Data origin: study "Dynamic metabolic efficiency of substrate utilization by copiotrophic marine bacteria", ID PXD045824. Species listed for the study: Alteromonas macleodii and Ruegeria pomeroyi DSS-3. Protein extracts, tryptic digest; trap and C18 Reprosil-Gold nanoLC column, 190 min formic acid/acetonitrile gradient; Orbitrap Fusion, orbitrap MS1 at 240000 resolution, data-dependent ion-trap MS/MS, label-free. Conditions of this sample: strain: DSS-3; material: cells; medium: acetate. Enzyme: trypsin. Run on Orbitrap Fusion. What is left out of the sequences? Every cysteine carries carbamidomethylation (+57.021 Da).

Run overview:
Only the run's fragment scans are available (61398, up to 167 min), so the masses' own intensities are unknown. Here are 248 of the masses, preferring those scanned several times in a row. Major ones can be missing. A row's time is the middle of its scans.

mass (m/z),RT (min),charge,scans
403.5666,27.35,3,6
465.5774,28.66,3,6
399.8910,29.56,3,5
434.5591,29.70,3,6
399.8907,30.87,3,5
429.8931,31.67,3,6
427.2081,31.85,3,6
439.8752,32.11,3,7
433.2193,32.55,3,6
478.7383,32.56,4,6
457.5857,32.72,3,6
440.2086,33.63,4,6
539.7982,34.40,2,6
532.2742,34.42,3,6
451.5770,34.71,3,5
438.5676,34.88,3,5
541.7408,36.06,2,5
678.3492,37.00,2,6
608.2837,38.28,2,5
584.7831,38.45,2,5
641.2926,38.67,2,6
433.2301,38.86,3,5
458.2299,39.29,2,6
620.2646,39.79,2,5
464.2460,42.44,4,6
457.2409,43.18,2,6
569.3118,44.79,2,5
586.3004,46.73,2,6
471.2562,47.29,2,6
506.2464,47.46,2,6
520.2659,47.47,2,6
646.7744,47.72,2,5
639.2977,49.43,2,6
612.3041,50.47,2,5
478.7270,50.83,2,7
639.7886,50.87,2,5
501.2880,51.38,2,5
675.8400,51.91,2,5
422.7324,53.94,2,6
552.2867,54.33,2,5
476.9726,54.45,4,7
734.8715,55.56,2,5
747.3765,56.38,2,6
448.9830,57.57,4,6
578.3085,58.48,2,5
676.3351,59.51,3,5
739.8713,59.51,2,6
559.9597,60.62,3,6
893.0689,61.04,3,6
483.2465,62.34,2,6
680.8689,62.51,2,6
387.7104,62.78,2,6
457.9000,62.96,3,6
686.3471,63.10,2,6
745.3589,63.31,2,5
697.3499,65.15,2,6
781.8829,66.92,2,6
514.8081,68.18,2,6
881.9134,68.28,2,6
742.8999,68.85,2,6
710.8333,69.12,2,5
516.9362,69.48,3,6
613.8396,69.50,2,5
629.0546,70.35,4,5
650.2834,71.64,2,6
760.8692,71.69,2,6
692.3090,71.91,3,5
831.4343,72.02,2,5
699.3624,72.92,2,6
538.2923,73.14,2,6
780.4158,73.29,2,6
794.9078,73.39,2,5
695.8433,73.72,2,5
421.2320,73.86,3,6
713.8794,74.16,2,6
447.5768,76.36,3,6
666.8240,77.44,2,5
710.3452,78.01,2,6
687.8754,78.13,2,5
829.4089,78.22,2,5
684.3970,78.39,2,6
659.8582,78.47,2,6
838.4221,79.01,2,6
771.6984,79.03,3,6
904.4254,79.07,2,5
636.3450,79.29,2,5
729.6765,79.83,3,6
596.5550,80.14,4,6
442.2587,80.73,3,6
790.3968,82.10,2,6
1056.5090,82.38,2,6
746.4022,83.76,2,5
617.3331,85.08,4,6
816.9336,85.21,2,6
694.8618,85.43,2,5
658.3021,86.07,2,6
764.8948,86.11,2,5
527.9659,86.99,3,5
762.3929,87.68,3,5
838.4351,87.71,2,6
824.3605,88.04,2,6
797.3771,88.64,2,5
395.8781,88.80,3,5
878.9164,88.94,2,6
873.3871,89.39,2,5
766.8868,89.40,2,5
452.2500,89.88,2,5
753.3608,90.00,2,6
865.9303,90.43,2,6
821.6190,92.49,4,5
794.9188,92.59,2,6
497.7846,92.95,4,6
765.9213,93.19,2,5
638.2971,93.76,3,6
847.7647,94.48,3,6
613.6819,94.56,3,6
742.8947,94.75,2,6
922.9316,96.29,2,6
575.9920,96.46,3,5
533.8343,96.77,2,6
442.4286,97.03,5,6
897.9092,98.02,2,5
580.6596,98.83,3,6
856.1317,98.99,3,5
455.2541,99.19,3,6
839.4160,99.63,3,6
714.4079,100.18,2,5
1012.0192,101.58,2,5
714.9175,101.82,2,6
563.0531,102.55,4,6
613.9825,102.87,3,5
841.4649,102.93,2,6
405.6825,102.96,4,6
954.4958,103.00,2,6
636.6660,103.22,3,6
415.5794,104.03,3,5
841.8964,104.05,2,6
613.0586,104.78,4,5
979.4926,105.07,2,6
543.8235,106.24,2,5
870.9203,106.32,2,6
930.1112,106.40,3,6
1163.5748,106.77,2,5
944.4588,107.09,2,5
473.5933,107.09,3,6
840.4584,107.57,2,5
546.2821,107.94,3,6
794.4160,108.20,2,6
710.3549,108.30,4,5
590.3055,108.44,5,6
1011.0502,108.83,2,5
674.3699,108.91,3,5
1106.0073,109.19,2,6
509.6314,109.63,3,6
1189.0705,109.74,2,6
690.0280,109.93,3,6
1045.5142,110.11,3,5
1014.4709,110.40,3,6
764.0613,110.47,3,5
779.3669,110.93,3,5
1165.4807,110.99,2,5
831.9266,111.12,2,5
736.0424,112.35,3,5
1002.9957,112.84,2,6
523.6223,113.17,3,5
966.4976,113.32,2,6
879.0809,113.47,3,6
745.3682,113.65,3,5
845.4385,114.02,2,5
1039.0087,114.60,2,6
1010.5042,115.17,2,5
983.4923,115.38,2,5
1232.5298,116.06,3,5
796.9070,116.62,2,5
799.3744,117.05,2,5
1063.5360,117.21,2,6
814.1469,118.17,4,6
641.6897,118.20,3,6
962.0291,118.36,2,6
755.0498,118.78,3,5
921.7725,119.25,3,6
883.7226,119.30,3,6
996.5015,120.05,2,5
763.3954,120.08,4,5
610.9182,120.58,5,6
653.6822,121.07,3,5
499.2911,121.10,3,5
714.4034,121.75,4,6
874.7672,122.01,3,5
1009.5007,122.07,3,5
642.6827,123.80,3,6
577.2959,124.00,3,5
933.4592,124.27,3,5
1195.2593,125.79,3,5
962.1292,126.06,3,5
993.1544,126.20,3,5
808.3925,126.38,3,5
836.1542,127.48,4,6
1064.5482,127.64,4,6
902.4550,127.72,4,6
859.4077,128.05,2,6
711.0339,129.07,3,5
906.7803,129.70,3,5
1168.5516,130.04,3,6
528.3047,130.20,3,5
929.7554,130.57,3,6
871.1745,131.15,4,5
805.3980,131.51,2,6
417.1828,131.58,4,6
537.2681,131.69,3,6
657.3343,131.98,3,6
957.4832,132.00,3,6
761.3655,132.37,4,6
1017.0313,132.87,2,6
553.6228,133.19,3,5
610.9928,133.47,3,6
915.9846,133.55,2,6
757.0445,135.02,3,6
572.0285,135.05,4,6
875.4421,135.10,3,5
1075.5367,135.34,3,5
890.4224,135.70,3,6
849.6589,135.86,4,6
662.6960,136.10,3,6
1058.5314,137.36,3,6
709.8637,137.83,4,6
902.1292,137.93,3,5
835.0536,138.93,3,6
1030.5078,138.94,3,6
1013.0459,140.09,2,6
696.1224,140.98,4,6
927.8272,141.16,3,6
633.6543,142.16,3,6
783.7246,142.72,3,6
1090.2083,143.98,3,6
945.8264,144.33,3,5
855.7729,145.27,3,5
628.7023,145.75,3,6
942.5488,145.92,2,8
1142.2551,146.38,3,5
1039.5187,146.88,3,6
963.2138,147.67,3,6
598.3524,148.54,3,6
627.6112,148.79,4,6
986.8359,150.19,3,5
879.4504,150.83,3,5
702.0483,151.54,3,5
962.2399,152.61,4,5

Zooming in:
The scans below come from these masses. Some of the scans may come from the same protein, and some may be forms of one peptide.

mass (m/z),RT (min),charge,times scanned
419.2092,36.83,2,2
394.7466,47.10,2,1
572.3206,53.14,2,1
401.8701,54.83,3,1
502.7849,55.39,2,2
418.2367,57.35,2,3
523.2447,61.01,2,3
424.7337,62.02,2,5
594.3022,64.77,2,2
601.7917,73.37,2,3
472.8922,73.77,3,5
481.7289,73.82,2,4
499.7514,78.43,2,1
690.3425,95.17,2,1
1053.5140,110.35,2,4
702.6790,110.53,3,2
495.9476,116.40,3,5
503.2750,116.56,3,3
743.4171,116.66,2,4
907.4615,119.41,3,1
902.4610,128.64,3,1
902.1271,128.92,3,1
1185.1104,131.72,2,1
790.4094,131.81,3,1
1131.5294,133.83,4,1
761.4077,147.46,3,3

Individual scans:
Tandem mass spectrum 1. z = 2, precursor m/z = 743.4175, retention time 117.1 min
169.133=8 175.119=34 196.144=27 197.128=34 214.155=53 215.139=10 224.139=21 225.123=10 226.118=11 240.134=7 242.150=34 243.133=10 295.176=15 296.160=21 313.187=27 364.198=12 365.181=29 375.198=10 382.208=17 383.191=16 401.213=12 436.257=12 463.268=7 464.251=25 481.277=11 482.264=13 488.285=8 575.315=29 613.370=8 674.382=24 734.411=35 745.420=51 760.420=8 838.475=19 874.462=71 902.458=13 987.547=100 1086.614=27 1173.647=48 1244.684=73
Match: QLASVLEAVSLAER 99%
Source protein: Small ribosomal subunit protein uS4 (rpsD, Q5LNM2)
Fragment assignments: y1 (175.119), a2 (214.155), int(LE-CO) (215.139), b2-H2O (224.139), b2-NH3 (225.123), b2 (242.150), int(LE) (243.133), b3-H2O (295.176), b3-NH3 (296.160), b3 (313.187), y3 (375.198), b4-H2O (382.208), b4-NH3 (383.191), b5-H2O (481.277), b5-NH3 (482.264), y4 (488.285), y5 (575.315), y6 (674.382), precursor-H2O++ (734.411), y7 (745.420), y8 (874.462), y9 (987.547), y10 (1086.614), y11 (1173.647), y12 (1244.684)

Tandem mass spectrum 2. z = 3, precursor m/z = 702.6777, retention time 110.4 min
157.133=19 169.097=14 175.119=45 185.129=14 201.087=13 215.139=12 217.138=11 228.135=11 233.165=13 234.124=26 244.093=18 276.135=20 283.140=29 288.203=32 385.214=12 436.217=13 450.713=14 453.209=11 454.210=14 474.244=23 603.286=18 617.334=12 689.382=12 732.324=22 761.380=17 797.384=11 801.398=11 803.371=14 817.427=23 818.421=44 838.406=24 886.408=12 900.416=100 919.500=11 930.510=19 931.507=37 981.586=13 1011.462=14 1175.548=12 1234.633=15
Match: NFDGTAVLIFQPAEEGGAGGR 90%
Source protein: Amidohydrolase family protein (SPO2811, Q5LPN7)
Fragment assignments: y1 (175.119), a2 (234.124), int(EGG) (244.093), y10++ (450.713), y6 (474.244), y7 (603.286), y8 (732.324), y9 (803.371), y10 (900.416), y11-NH3 (1011.462), y12 (1175.548)

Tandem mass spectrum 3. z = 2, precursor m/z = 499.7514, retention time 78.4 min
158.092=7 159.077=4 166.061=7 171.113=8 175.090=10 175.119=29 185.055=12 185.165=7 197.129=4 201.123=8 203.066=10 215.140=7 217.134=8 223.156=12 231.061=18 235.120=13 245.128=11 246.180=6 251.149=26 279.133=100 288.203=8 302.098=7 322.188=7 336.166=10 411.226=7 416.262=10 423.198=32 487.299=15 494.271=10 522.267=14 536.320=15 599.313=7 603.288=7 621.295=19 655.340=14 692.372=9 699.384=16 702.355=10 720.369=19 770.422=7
Match: TPHLGDVPY 60%; or none of these 40%
Source protein: Small ribosomal subunit protein uS4 (rpsD, Q5LNM2), if the peptide is right
Fragment assignments: a2 (171.113), y2 (279.133), b3 (336.166), int(HLGD) (423.198), b6-H2O (603.288), b6 (621.295), a7 (692.372), b7-H2O (702.355), b7 (720.369)

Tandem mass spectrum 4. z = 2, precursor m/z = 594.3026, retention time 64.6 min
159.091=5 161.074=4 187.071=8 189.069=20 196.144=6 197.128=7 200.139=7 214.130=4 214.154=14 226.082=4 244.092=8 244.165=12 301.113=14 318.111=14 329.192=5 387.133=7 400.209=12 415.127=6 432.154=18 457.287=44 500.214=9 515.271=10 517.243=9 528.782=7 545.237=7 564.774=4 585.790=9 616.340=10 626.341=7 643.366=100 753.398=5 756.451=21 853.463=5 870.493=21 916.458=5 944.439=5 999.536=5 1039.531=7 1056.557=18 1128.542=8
Match: MGENIWGRPK 99%
Source protein: Small ribosomal subunit protein uS4 (rpsD, Q5LNM2)
Fragment assignments: W immonium (159.091), a2 (161.074), int(GE) (187.071), b2 (189.069), int(GR) (214.130), int(EN-H2O) (226.082), int(EN) (244.092), y2 (244.165), int(GEN) (301.113), b3 (318.111), int(WGR) (400.209), b4-NH3 (415.127), b4 (432.154), y4 (457.287), a5 (517.243), y9++ (528.782), b5 (545.237), precursor-NH3++ (585.790), y5-NH3 (626.341), y5 (643.366), y6 (756.451), y7-NH3 (853.463), y7 (870.493), b8 (944.439), y8 (999.536), y9-NH3 (1039.531), y9 (1056.557)
Likely interfering peptide: QIPNDSPDYHAAELGR, 3+, precursor 594.95. Ions: y6 (616.340), y7 (753.398), y8 (916.458), y10 (1128.542)

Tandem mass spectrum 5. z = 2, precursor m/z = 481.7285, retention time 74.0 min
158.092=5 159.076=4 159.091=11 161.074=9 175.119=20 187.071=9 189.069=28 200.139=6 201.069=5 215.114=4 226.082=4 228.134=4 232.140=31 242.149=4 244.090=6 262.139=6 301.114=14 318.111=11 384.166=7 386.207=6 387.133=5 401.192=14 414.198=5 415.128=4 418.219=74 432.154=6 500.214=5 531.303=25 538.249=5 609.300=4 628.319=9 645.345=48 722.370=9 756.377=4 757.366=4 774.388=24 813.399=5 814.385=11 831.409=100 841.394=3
Relative to scan 4, this peptide measures about 225.15 Da lighter. Recurring here: scan 4's b2, b3 and b4. Shifted by that mass: that scan's y4 to 232.140 (y2 here), y5 to 418.219 (y3 here), y6 to 531.303 (y4 here), y7 to 645.345 (y5 here), y8 to 774.388 (y6 here).
Match: MGENIWGR 99%
Source protein: Small ribosomal subunit protein uS4 (rpsD, Q5LNM2)
Fragment assignments: y1-NH3 (158.092), int(GE-CO) (159.076), W immonium (159.091), a2 (161.074), y1 (175.119), int(GE) (187.071), b2 (189.069), int(NI-CO) (200.139), y2-NH3 (215.114), int(EN-H2O) (226.082), int(NI) (228.134), y2 (232.140), int(EN) (244.090), int(GEN) (301.114), b3 (318.111), y3-NH3 (401.192), int(GENI) (414.198), b4-NH3 (415.128), y3 (418.219), b4 (432.154), y4 (531.303), y5-NH3 (628.319), y5 (645.345), y6-H2O (756.377), y6-NH3 (757.366), y6 (774.388), y7-H2O (813.399), y7-NH3 (814.385), y7 (831.409)

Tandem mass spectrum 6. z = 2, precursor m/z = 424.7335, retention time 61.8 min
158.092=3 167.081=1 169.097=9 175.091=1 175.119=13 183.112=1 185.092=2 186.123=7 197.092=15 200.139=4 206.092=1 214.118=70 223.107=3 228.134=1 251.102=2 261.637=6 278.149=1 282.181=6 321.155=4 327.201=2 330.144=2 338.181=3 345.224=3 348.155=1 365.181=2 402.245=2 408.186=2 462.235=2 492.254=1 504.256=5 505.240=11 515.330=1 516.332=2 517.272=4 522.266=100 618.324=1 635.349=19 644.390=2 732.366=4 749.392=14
Match: VNIPSYR 99%
Source protein: Small ribosomal subunit protein uS4 (rpsD, Q5LNM2)
Fragment assignments: y1-NH3 (158.092), int(PS-H2O) (167.081), y1 (175.119), int(PS) (185.092), a2 (186.123), b2-NH3 (197.092), int(NI-CO) (200.139), b2 (214.118), int(SY-CO) (223.107), int(NI) (228.134), int(SY) (251.102), y4++ (261.637), y2-NH3 (321.155), b3 (327.201), int(PSY-H2O) (330.144), y2 (338.181), int(PSY) (348.155), y3-NH3 (408.186), y4-H2O (504.256), y4-NH3 (505.240), y4 (522.266), y5-NH3 (618.324), y5 (635.349), y6-NH3 (732.366), y6 (749.392)

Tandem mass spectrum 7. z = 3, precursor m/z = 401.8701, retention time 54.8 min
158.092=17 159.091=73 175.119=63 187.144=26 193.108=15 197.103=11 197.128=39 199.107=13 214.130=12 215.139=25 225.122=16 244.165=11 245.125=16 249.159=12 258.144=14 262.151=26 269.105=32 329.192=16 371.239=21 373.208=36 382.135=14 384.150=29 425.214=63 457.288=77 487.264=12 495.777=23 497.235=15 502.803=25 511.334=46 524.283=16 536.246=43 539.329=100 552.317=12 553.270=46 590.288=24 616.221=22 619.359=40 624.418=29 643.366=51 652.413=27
Against scan 4, this peptide measures about 16.00 Da heavier. Recurring here: scan 4's y2, y4 and y5.
Match: M[Oxidation]GENIWGRPK 90%
Source protein: Small ribosomal subunit protein uS4 (rpsD, Q5LNM2)
Fragment assignments: W immonium (159.091), y2 (244.165), b4-CH4SO (384.150), y4 (457.288), b5-CH4SO (497.235), y5 (643.366)

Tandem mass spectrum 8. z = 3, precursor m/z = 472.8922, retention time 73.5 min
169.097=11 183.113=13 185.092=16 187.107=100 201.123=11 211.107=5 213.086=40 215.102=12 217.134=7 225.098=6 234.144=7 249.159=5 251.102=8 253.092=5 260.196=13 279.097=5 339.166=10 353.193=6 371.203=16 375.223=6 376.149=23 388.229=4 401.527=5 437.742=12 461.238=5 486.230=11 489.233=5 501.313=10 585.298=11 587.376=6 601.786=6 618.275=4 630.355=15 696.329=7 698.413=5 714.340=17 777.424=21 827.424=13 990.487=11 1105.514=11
Match: DVPDYLEVDHSK 99%
Source protein: Small ribosomal subunit protein uS4 (rpsD, Q5LNM2)
Fragment assignments: int(PD-CO) (185.092), a2 (187.107), int(PD) (213.086), b2 (215.102), int(HS) (225.098), y2 (234.144), int(DY-CO) (251.102), int(DH) (253.092), int(DY) (279.097), y3-H2O (353.193), y3 (371.203), int(PDY) (376.149), y10+++ (401.527), y4 (486.230), int(PDYL) (489.233), y5 (585.298), y10++ (601.786), int(PDYLE) (618.275), y6-H2O (696.329), y6 (714.340), y7 (827.424), y8 (990.487), y9 (1105.514)

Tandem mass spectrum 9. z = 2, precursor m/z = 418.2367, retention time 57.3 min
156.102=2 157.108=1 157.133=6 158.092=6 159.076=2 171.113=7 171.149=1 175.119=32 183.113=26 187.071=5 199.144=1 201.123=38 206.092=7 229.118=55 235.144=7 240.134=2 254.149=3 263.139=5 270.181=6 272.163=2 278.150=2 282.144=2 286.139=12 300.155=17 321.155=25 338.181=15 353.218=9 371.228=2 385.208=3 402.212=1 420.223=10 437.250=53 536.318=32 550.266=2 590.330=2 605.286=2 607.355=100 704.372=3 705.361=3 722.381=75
Match: LDAVVYR 99%
Source protein: Small ribosomal subunit protein uS4 (rpsD, Q5LNM2)
Fragment assignments: y1-H2O (157.108), y1-NH3 (158.092), int(DA-CO) (159.076), int(AV) (171.113), int(VV-CO) (171.149), y1 (175.119), int(DA) (187.071), int(VV) (199.144), a2 (201.123), b2 (229.118), int(VY-CO) (235.144), int(VY) (263.139), int(AVV) (270.181), a3 (272.163), b3-H2O (282.144), int(DAV) (286.139), b3 (300.155), y2-NH3 (321.155), y2 (338.181), int(DAVV) (385.208), y3-NH3 (420.223), y3 (437.250), y4 (536.318), y5-NH3 (590.330), y5 (607.355), y6-H2O (704.372), y6-NH3 (705.361), y6 (722.381)

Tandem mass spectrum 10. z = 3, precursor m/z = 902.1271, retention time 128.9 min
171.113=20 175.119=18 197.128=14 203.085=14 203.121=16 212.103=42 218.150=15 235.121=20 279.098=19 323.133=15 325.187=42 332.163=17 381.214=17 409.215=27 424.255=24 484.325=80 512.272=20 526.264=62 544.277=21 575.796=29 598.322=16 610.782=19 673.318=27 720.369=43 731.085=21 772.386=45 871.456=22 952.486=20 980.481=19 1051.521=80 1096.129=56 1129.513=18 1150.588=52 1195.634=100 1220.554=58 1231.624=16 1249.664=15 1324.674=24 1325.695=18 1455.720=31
Match: TPHLGDVPYAVVMEPNLVVEYYAK 99%
Source protein: Small ribosomal subunit protein uS4 (rpsD, Q5LNM2)
Fragment assignments: a2 (171.113), int(VP) (197.128), int(PN) (212.103), y2 (218.150), int(PH) (235.121), int(PNL) (325.187), int(PYA) (332.163), y3 (381.214), b8++ (409.215), int(PNLV) (424.255), b10++ (526.264), y4 (544.277), b11++ (575.796), y10++ (598.322), y5 (673.318), b7 (720.369), y6 (772.386), y7 (871.456), a9 (952.486), b9 (980.481), b10 (1051.521), b11 (1150.588), y10 (1195.634), b12 (1249.664), y11 (1324.674), y12 (1455.720)

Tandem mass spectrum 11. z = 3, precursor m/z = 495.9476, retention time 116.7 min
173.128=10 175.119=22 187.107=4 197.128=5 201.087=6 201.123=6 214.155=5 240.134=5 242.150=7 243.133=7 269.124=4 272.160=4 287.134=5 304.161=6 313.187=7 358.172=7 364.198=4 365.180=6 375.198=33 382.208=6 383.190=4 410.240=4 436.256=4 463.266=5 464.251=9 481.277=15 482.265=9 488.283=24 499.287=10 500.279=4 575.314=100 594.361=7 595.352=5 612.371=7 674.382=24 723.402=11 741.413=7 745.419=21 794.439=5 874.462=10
Same neutral mass as scan 1, in a different charge state and at about the same time. The peaks in common include scan 1's b3, y1, y3, y4, y5, y6, y7 and y8.
Match: QLASVLEAVSLAER 99%
Source protein: Small ribosomal subunit protein uS4 (rpsD, Q5LNM2)
Fragment assignments: int(SL-CO) (173.128), y1 (175.119), int(SV) (187.107), int(EA) (201.087), int(SL) (201.123), a2 (214.155), b2 (242.150), int(LE) (243.133), int(LAS) (272.160), y2-NH3 (287.134), y2 (304.161), b3 (313.187), y3-NH3 (358.172), y3 (375.198), b4-H2O (382.208), b4-NH3 (383.190), b5-H2O (481.277), b5-NH3 (482.265), y4 (488.283), b5 (499.287), y5 (575.314), b6-H2O (594.361), b6 (612.371), y6 (674.382), b7-H2O (723.402), b7 (741.413), y7 (745.419), b8-H2O (794.439), y8 (874.462)

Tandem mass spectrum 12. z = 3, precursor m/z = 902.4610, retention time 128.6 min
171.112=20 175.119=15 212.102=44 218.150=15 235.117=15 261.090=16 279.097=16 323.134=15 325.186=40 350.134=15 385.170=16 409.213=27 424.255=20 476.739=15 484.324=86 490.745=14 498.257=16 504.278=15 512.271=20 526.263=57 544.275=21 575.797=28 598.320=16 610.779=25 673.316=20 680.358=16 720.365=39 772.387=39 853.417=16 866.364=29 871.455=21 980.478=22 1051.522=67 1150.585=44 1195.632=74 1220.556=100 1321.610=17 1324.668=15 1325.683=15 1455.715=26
Match: TPHLGDVPYAVVMEPNLVVEYYAK at M+1 99%
Source protein: Small ribosomal subunit protein uS4 (rpsD, Q5LNM2)
Fragment assignments: a2 (171.112), int(PN) (212.102), y2 (218.150), int(PH) (235.117), int(ME) (261.090), int(PNL) (325.186), b8++ (409.213), int(PNLV) (424.255), b9++ (490.745), b10++ (526.263), y4 (544.275), b11++ (575.797), y10++ (598.320), y5 (673.316), b7 (720.365), y6 (772.387), y7 (871.455), b9 (980.478), b10 (1051.522), b11 (1150.585), y10 (1195.632), y11 (1324.668), y12 (1455.715)

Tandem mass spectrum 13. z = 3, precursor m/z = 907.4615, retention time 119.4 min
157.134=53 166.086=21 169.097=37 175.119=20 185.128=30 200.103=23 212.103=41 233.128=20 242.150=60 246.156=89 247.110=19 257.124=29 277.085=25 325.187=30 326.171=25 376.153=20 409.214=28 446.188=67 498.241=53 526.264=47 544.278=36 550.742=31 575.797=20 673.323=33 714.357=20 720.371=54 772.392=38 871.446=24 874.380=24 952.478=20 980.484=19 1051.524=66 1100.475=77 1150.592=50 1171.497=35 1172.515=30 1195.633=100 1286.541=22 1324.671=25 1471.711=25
Relative to scan 10, this peptide measures about 16.00 Da heavier. Shared peaks include scan 10's b11, b11++, y4, y5, y6, y7, y10 and y11. Moved by the same mass: that scan's y12 to 1471.711.
Match: TPHLGDVPYAVVM[Oxidation]EPNLVVEYYAK 99%
Source protein: Small ribosomal subunit protein uS4 (rpsD, Q5LNM2)
Fragment assignments: int(PNL) (325.187), int(VM[Oxidation]E) (376.153), b8++ (409.214), b10++ (526.264), y4 (544.278), b11++ (575.797), y5 (673.323), b7 (720.371), y6 (772.392), y7 (871.446), y16++ (952.478), b9 (980.484), b10 (1051.524), b11 (1150.592), y10 (1195.633), y11 (1324.671), y12 (1471.711)

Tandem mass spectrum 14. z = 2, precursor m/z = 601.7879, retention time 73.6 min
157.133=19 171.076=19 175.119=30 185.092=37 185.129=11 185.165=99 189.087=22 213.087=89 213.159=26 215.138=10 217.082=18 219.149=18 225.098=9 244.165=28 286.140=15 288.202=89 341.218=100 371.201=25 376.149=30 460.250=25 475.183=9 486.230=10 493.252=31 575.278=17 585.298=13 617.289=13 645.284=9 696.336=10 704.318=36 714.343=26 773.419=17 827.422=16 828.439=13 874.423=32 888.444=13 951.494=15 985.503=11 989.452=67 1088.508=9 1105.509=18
Compared with scan 8, this peptide measures about 214.09 Da lighter. The peaks in common include scan 8's y3, y4, y5, y6, y7 and y9.
Match: PDYLEVDHSK 99%
Source protein: Small ribosomal subunit protein uS4 (rpsD, Q5LNM2)
Fragment assignments: a2 (185.092), b2 (213.087), y3 (371.201), b3 (376.149), y4 (486.230), y5 (585.298), y6-H2O (696.336), y6 (714.343), y7 (827.422), y9 (1105.509)

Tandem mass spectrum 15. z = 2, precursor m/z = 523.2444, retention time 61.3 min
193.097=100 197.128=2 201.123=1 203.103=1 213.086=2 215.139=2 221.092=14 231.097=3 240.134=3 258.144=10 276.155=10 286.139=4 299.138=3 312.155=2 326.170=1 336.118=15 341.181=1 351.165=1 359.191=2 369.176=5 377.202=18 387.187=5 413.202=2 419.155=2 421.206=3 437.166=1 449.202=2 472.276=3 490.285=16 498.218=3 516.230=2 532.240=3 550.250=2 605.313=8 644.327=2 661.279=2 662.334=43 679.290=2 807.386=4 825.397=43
Match: GYYGDLTEK 99%
Source protein: Small ribosomal subunit protein uS4 (rpsD, Q5LNM2)
Fragment assignments: a2 (193.097), int(LT-H2O) (197.128), int(TE-CO) (203.103), int(TE-H2O) (213.086), int(LT) (215.139), b2 (221.092), int(TE) (231.097), y2-H2O (258.144), y2 (276.155), int(GDL) (286.139), int(YGD) (336.118), y3-H2O (359.191), y3 (377.202), int(GDLT) (387.187), y7++ (413.202), int(YGDL) (449.202), y4-H2O (472.276), y4 (490.285), y5 (605.313), y6-H2O (644.327), y6 (662.334), y7-H2O (807.386), y7 (825.397)

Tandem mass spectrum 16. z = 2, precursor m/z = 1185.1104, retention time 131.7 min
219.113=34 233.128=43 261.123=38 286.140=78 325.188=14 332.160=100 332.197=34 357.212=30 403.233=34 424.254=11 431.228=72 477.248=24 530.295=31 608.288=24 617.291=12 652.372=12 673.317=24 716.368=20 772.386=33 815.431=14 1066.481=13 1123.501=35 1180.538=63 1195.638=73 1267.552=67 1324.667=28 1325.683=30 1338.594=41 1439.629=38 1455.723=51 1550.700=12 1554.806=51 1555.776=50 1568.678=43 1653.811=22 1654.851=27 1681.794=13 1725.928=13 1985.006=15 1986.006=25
Against scan 10, the neutral mass is about 335.15 Da lighter. Shared peaks include scan 10's y5, y6, y10, y11 and y12. Moved by the same mass: that scan's b10 to 716.368 (b7 here), b11 to 815.431 (b8 here).
Match: LGDVPYAVVMEPNLVVEYYAK 90%
Source protein: Small ribosomal subunit protein uS4 (rpsD, Q5LNM2)
Fragment assignments: b3 (286.140), int(PNL) (325.188), int(PYA) (332.160), int(PNLV) (424.254), int(VPYA) (431.228), int(PYAVV) (530.295), y5 (673.317), b7 (716.368), y6 (772.386), b8 (815.431), y10 (1195.638), y11 (1324.667), y12 (1455.723), y13 (1554.806), y17 (1985.006), y17 M+1 (1986.006)

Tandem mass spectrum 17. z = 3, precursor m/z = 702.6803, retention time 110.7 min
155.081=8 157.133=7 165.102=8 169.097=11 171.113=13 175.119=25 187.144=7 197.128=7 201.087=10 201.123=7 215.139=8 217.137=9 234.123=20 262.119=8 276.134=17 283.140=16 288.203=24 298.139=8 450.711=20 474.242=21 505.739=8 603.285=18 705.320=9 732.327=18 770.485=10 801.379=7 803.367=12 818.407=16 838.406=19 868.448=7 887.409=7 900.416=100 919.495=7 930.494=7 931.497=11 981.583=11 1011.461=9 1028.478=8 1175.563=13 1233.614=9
Same precursor as scan 2 and at about the same time. Recurring here: that scan's y1, y6, y7, y8, y9, y10 and y10++.
Match: NFDGTAVLIFQPAEEGGAGGR 99%
Source protein: Amidohydrolase family protein (SPO2811, Q5LPN7)
Fragment assignments: int(PA) (169.097), int(AV) (171.113), y1 (175.119), int(AE) (201.087), a2 (234.123), b2 (262.119), int(FQ) (276.134), int(PAE) (298.139), y10++ (450.711), y6 (474.242), y11-H2O++ (505.739), y7 (603.285), b7 (705.320), y8 (732.327), b8-NH3 (801.379), y9 (803.367), b8 (818.407), y10 (900.416), b9 (931.497), y11 (1028.478)

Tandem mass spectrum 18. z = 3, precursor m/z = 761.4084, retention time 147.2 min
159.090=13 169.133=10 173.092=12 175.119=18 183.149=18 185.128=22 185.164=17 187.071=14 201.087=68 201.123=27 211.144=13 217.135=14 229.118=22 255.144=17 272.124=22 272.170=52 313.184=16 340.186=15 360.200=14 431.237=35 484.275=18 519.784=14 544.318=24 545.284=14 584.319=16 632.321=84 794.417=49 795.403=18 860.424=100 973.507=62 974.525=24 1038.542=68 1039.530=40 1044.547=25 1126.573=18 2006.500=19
Match: no reliable match
A peptide near this m/z would explain some peaks: ADIDYFFATLSPFSYLAGQR, 3+, precursor 761.37. Ions: y1 (175.119), b2 (187.071), y3 (360.200), y4 (431.237), y5 (544.318), y7 (794.417), y9 (1038.542)

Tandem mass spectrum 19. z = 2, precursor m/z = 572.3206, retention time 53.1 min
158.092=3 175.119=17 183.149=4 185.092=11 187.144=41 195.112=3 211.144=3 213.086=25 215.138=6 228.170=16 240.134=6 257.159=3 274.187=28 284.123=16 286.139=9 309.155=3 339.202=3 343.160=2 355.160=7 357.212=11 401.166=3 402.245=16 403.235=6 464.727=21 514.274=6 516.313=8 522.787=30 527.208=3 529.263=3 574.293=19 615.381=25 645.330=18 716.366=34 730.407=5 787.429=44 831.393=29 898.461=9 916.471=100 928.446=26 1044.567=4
Match: VKEGDVIEVR 99%
Source protein: Small ribosomal subunit protein uS4 (rpsD, Q5LNM2)
Fragment assignments: y1-NH3 (158.092), y1 (175.119), b2-NH3 (211.144), b2 (228.170), y2-NH3 (257.159), y2 (274.187), b3-H2O (339.202), b3 (357.212), int(EGDV) (401.166), y9-NH3++ (514.274), y4 (516.313), y9++ (522.787), b5 (529.263), y5 (615.381), y6 (730.407), y7 (787.429), y8-H2O (898.461), y8 (916.471), y9 (1044.567)
Likely interfering peptide: TLPDAAGDVQR, 2+, precursor 571.79. Ions: b2 (215.138), y3 (402.245), y5 (574.293), y6 (645.330), y7 (716.366), y8 (831.393), y9 (928.446)

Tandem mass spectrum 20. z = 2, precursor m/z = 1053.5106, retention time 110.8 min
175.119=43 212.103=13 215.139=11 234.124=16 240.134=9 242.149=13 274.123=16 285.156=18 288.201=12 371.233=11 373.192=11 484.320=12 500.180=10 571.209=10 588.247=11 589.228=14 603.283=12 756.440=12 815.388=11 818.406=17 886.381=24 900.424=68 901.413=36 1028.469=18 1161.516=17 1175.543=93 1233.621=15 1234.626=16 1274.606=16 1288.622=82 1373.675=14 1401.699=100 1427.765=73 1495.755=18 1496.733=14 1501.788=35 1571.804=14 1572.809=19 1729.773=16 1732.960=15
The same neutral mass as scan 2, in a different charge state and at about the same time. Shared peaks include that scan's y1, y7, y10 and y12.
Match: NFDGTAVLIFQPAEEGGAGGR 90%
Source protein: Amidohydrolase family protein (SPO2811, Q5LPN7)
Fragment assignments: y1 (175.119), a2 (234.124), b6-H2O (588.247), b6-NH3 (589.228), y7 (603.283), b8 (818.406), y10 (900.424), y11 (1028.469), y12 (1175.543), y13 (1288.622), y14 (1401.699), y16 (1571.804), y16 M+1 (1572.809), b17-NH3 (1729.773)

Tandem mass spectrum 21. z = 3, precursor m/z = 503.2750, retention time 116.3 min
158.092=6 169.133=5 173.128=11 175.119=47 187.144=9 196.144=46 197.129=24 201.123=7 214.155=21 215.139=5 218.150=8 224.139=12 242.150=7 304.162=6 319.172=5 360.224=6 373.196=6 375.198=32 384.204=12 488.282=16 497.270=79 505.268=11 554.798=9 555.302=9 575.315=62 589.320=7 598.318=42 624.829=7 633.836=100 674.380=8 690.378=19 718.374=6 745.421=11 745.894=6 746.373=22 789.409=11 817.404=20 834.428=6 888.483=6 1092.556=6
Relative to scan 11, the neutral mass is about 21.98 Da heavier. Recurring here: that scan's b2, y1, y2, y3, y4, y5, y6 and y7.
Match: QLASVLEAVSLAER and a sodium ion in place of a proton (+21.982 Da), position not fixed by the fragments 90%
Source protein: Small ribosomal subunit protein uS4 (rpsD, Q5LNM2)
Fragment assignments: y1-NH3 (158.092), int(SL-CO) (173.128), y1 (175.119), int(SL) (201.123), a2 (214.155), b2-H2O (224.139), b2 (242.150), y2 (304.162), y3 (375.198), y4 (488.282), precursor-H2O+++ (497.270), y9++ (505.268), y10++ (554.798), y10++ M+1 (555.302), y5 (575.315), y11++ (598.318), y12-H2O++ (624.829), y12++ (633.836), y6 (674.380), y13++ (690.378), y7 (745.421), b7-NH3 (746.373), b8-NH3 (817.404), b8 (834.428)

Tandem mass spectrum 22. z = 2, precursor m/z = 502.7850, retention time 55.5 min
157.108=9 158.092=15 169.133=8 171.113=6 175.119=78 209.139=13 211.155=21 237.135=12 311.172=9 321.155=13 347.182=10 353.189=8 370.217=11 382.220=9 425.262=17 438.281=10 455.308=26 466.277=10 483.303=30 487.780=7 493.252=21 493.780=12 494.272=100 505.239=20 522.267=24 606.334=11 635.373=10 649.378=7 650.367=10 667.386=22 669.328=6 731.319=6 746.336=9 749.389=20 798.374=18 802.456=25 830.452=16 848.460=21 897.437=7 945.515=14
Compared with scan 6, this peptide measures about 156.10 Da heavier. Shared peaks include scan 6's y1, y4 and y6. Shifted by that mass: scan 6's b2 to 370.217 (b3 here), b3 to 483.303 (b4 here).
Match: RVNIPSYR 99%
Source protein: Small ribosomal subunit protein uS4 (rpsD, Q5LNM2)
Fragment assignments: y1-H2O (157.108), y1-NH3 (158.092), y1 (175.119), y2-NH3 (321.155), b3-NH3 (353.189), b3 (370.217), a4 (455.308), b4-NH3 (466.277), b4 (483.303), precursor-H2O++ (493.780), precursor-NH3++ (494.272), y4-NH3 (505.239), y4 (522.267), b6-H2O (649.378), b6-NH3 (650.367), b6 (667.386), y6 (749.389), a7 (802.456), b7 (830.452), y7 (848.460)

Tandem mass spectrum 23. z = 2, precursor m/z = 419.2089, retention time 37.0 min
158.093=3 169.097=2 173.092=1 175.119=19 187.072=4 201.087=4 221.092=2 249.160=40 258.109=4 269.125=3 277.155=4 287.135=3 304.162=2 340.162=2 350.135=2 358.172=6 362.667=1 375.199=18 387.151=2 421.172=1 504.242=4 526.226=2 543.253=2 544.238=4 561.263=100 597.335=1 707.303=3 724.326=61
Match: IYGEAER 99%
Source protein: Small ribosomal subunit protein uS4 (rpsD, Q5LNM2)
Fragment assignments: y1-NH3 (158.093), int(EA-CO) (173.092), y1 (175.119), int(GE) (187.072), int(EA) (201.087), int(YG) (221.092), a2 (249.160), int(GEA) (258.109), b2 (277.155), y2-NH3 (287.135), y2 (304.162), int(YGE) (350.135), y3-NH3 (358.172), y6++ (362.667), y3 (375.199), int(GEAE) (387.151), int(YGEA) (421.172), y4 (504.242), y5-H2O (543.253), y5-NH3 (544.238), y5 (561.263), y6-NH3 (707.303), y6 (724.326)

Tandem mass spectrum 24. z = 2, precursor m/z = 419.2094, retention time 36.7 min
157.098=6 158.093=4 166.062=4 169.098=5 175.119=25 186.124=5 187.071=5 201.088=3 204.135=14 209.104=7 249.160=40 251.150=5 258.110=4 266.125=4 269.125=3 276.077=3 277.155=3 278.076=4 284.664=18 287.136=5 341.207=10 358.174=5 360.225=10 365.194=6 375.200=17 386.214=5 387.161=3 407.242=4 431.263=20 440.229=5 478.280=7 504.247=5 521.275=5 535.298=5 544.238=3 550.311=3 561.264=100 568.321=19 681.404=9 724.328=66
The same precursor as scan 23 and at about the same time. Shared peaks include scan 23's b2, y1, y3, y4, y5 and y6.
Match: IYGEAER 99%
Source protein: Small ribosomal subunit protein uS4 (rpsD, Q5LNM2)
Fragment assignments: y1-NH3 (158.093), y1 (175.119), int(GE) (187.071), int(EA) (201.088), a2 (249.160), int(GEA) (258.110), b2 (277.155), y2-NH3 (287.136), y3-NH3 (358.174), y3 (375.200), y4 (504.247), y5-NH3 (544.238), y5 (561.264), y6 (724.328)

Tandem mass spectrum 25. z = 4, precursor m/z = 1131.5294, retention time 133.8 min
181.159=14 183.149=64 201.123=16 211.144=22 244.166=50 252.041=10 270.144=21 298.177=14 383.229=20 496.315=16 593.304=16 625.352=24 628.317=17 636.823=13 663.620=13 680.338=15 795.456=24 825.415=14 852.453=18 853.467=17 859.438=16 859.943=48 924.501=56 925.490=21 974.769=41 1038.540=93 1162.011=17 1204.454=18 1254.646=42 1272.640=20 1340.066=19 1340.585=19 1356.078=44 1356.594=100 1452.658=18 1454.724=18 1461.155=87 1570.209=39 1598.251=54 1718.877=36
Match: not identified

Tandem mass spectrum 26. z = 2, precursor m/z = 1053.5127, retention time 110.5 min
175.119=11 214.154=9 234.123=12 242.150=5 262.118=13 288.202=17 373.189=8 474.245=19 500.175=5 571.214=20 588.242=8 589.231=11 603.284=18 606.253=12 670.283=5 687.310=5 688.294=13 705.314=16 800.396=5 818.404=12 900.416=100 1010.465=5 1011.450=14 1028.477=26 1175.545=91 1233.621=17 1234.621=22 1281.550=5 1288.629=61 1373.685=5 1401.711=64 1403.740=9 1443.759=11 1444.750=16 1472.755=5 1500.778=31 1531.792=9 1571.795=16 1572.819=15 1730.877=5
Same neutral mass as scan 2, in a different charge state and at about the same time. Shared peaks include scan 2's y1, y6, y7, y10 and y12.
Match: NFDGTAVLIFQPAEEGGAGGR 99%
Source protein: Amidohydrolase family protein (SPO2811, Q5LPN7)
Fragment assignments: y1 (175.119), a2 (234.123), b2 (262.118), int(FQP) (373.189), y6 (474.245), b6-H2O (588.242), b6-NH3 (589.231), y7 (603.284), b6 (606.253), b7-H2O (687.310), b7-NH3 (688.294), b7 (705.314), b8-H2O (800.396), b8 (818.404), y10 (900.416), y11-H2O (1010.465), y11-NH3 (1011.450), y11 (1028.477), y12 (1175.545), y13 (1288.629), y14 (1401.711), y15 (1500.778)

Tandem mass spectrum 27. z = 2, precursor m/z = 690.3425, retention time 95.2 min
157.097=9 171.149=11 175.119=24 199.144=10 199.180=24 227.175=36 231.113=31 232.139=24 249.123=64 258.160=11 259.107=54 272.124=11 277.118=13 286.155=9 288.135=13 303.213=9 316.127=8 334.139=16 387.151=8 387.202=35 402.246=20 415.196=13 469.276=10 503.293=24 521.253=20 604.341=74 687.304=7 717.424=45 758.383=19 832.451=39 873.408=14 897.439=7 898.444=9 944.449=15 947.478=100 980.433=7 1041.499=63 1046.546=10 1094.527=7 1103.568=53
Match: EFGVDDITTGIGR 99%
Source protein: Amidohydrolase family protein (SPO2811, Q5LPN7)
Fragment assignments: int(GV) (157.097), y1 (175.119), y2 (232.139), a2 (249.123), b2-H2O (259.107), int(GVD) (272.124), b2 (277.118), b3-H2O (316.127), b3 (334.139), int(GVDD) (387.151), y4 (402.246), b4-H2O (415.196), y5 (503.293), y6 (604.341), y7 (717.424), y8 (832.451), y9 (947.478), y10 (1046.546), y11 (1103.568)
Likely interfering peptide: LLIPADGYYVTR, 2+, precursor 690.88. Ions: b2 (227.175), y6 (758.383), y7 (873.408), y8 (944.449), y9 (1041.499)

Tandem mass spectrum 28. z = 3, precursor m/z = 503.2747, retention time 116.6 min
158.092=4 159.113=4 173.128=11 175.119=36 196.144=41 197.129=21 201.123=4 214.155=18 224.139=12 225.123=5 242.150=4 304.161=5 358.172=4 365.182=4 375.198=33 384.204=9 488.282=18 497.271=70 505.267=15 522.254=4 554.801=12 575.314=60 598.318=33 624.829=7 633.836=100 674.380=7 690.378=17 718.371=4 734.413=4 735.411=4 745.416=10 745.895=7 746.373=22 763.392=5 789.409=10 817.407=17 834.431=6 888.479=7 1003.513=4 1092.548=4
Same precursor as scan 21 and at about the same time. Recurring here: that scan's y5, y6, y7, y9++, y10++, y11++, y12++ and y13++.
Match: QLASVLEAVSLAER + a sodium ion in place of a proton (+21.982 Da) (site open) 90%
Source protein: Small ribosomal subunit protein uS4 (rpsD, Q5LNM2)
Fragment assignments: y1-NH3 (158.092), int(SL-CO) (173.128), y1 (175.119), int(SL) (201.123), a2 (214.155), b2-H2O (224.139), b2-NH3 (225.123), b2 (242.150), y2 (304.161), y3-NH3 (358.172), y3 (375.198), y4 (488.282), precursor-H2O+++ (497.271), y9++ (505.267), y10++ (554.801), y5 (575.314), y11++ (598.318), y12-H2O++ (624.829), y12++ (633.836), y6 (674.380), y13++ (690.378), y7 (745.416), b7-NH3 (746.373), b7 (763.392), b8-NH3 (817.407), b8 (834.431), b10-NH3 (1003.513)

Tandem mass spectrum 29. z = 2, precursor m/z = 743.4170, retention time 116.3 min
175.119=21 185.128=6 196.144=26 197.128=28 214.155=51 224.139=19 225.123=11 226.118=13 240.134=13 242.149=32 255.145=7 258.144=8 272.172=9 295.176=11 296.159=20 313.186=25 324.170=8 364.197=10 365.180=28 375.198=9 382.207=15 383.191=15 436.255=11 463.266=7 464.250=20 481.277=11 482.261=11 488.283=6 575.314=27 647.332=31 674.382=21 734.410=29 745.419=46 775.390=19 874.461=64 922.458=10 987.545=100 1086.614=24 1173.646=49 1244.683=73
Same precursor as scan 1. The peaks in common include that scan's y5, y6, y7, y8, y9, y10, y11 and y12.
Match: QLASVLEAVSLAER 99%
Source protein: Small ribosomal subunit protein uS4 (rpsD, Q5LNM2)
Fragment assignments: y1 (175.119), int(LA) (185.128), a2 (214.155), b2-H2O (224.139), b2-NH3 (225.123), b2 (242.149), b3-H2O (295.176), b3-NH3 (296.159), b3 (313.186), y3 (375.198), b4-H2O (382.207), b4-NH3 (383.191), b5-H2O (481.277), b5-NH3 (482.261), y4 (488.283), y5 (575.314), y6 (674.382), precursor-H2O++ (734.410), y7 (745.419), y8 (874.461), y9 (987.545), y10 (1086.614), y11 (1173.646), y12 (1244.683)
Likely interfering peptide: GVTEPQPTFSTCFGAPFMPR, 3+, precursor 743.01. Ions: b3 (258.144), y2 (272.172), y5 (647.332), y7 (775.390), y8 (922.458)

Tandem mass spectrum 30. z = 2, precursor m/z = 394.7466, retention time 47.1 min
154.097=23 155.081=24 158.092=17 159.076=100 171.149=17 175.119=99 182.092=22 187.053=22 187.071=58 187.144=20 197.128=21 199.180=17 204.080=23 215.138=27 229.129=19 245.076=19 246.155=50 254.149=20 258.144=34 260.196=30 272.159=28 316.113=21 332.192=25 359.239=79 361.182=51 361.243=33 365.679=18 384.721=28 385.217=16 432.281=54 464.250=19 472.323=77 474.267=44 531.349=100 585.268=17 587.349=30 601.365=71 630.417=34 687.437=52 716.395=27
Match: TGVVATIK 99%
Source protein: Amidohydrolase family protein (SPO2811, Q5LPN7)
Fragment assignments: b2 (159.076), int(VAT-H2O) (254.149), b3 (258.144), y2 (260.196), int(VAT) (272.159), y3 (361.243), y4 (432.281), y5 (531.349), y6 (630.417), y7 (687.437)
Likely interfering peptide: ADELIAR, 2+, precursor 394.22. Ions: y1 (175.119), b2 (187.071), y2 (246.155), b3 (316.113), y3 (359.239), y4 (472.323), y5 (601.365), y6 (716.395)

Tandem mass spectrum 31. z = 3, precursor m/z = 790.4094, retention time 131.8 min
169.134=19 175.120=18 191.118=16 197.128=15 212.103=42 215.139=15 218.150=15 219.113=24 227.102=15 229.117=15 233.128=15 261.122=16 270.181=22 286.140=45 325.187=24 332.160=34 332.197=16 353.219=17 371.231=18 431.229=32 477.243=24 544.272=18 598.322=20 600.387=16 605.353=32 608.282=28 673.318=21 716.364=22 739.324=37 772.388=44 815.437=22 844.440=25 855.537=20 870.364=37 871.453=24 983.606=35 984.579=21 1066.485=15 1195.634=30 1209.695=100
Same neutral mass as scan 16, in a different charge state and at about the same time. The peaks in common include that scan's b3, b7, b8, y5, y6 and y10.
Match: LGDVPYAVVMEPNLVVEYYAK 90%
Source protein: Small ribosomal subunit protein uS4 (rpsD, Q5LNM2)
Fragment assignments: y2 (218.150), int(AVV) (270.181), b3 (286.140), int(PNL) (325.187), int(PYA) (332.160), int(VPYA) (431.229), y4 (544.272), y10++ (598.322), y5 (673.318), b7 (716.364), y6 (772.388), b8 (815.437), y7 (871.453), y10 (1195.634)

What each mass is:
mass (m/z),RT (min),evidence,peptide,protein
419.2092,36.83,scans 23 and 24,IYGEAER,rpsD
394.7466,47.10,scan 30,TGVVATIK,Amidohydrolase family protein (Q5LPN7)
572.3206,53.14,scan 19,VKEGDVIEVR,rpsD
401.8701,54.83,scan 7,M[Oxidation]GENIWGRPK,rpsD
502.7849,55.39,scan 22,RVNIPSYR,rpsD
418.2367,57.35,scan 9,LDAVVYR,rpsD
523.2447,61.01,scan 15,GYYGDLTEK,rpsD
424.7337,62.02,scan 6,VNIPSYR,rpsD
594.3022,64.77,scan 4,MGENIWGRPK,rpsD
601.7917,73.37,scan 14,PDYLEVDHSK,rpsD
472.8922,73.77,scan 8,DVPDYLEVDHSK,rpsD
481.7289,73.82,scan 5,MGENIWGR,rpsD
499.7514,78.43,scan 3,TPHLGDVPY (uncertain),"rpsD, if the peptide is right"
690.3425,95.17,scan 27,EFGVDDITTGIGR,Amidohydrolase family protein (Q5LPN7)
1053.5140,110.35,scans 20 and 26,NFDGTAVLIFQPAEEGGAGGR,Amidohydrolase family protein (Q5LPN7)
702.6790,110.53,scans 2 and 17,NFDGTAVLIFQPAEEGGAGGR,Amidohydrolase family protein (Q5LPN7)
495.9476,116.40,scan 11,QLASVLEAVSLAER,rpsD
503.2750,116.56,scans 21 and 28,QLASVLEAVSLAER with a sodium ion in place of a proton (+21.982 Da); the site is not settled,rpsD
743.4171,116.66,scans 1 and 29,QLASVLEAVSLAER,rpsD
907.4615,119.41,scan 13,TPHLGDVPYAVVM[Oxidation]EPNLVVEYYAK,rpsD
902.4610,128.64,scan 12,TPHLGDVPYAVVMEPNLVVEYYAK at M+1,rpsD
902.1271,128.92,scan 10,TPHLGDVPYAVVMEPNLVVEYYAK,rpsD
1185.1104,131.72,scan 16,LGDVPYAVVMEPNLVVEYYAK,rpsD
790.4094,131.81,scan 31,LGDVPYAVVMEPNLVVEYYAK,rpsD
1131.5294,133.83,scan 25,no label,-
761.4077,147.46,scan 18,no label,-

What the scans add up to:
- Scans 1, 4, 5, 6, 7, 8, 9, 10, 11, 12, 13, 14, 15, 16, 19, 21, 22, 23, 24, 28, 29 and 31: 13 peptides of Small ribosomal subunit protein uS4 (rpsD, Q5LNM2). These scans cover residues 15-24, 60-68, 73-79, 96-102, 127-144, 149-174 and 182-205 of its 206 residues. Scan 3 may belong here too.
- Scans 2, 17, 20, 26, 27 and 30: 3 peptides of Amidohydrolase family protein (SPO2811, Q5LPN7). These scans cover residues 44-64 and 125-145 of its 388 residues.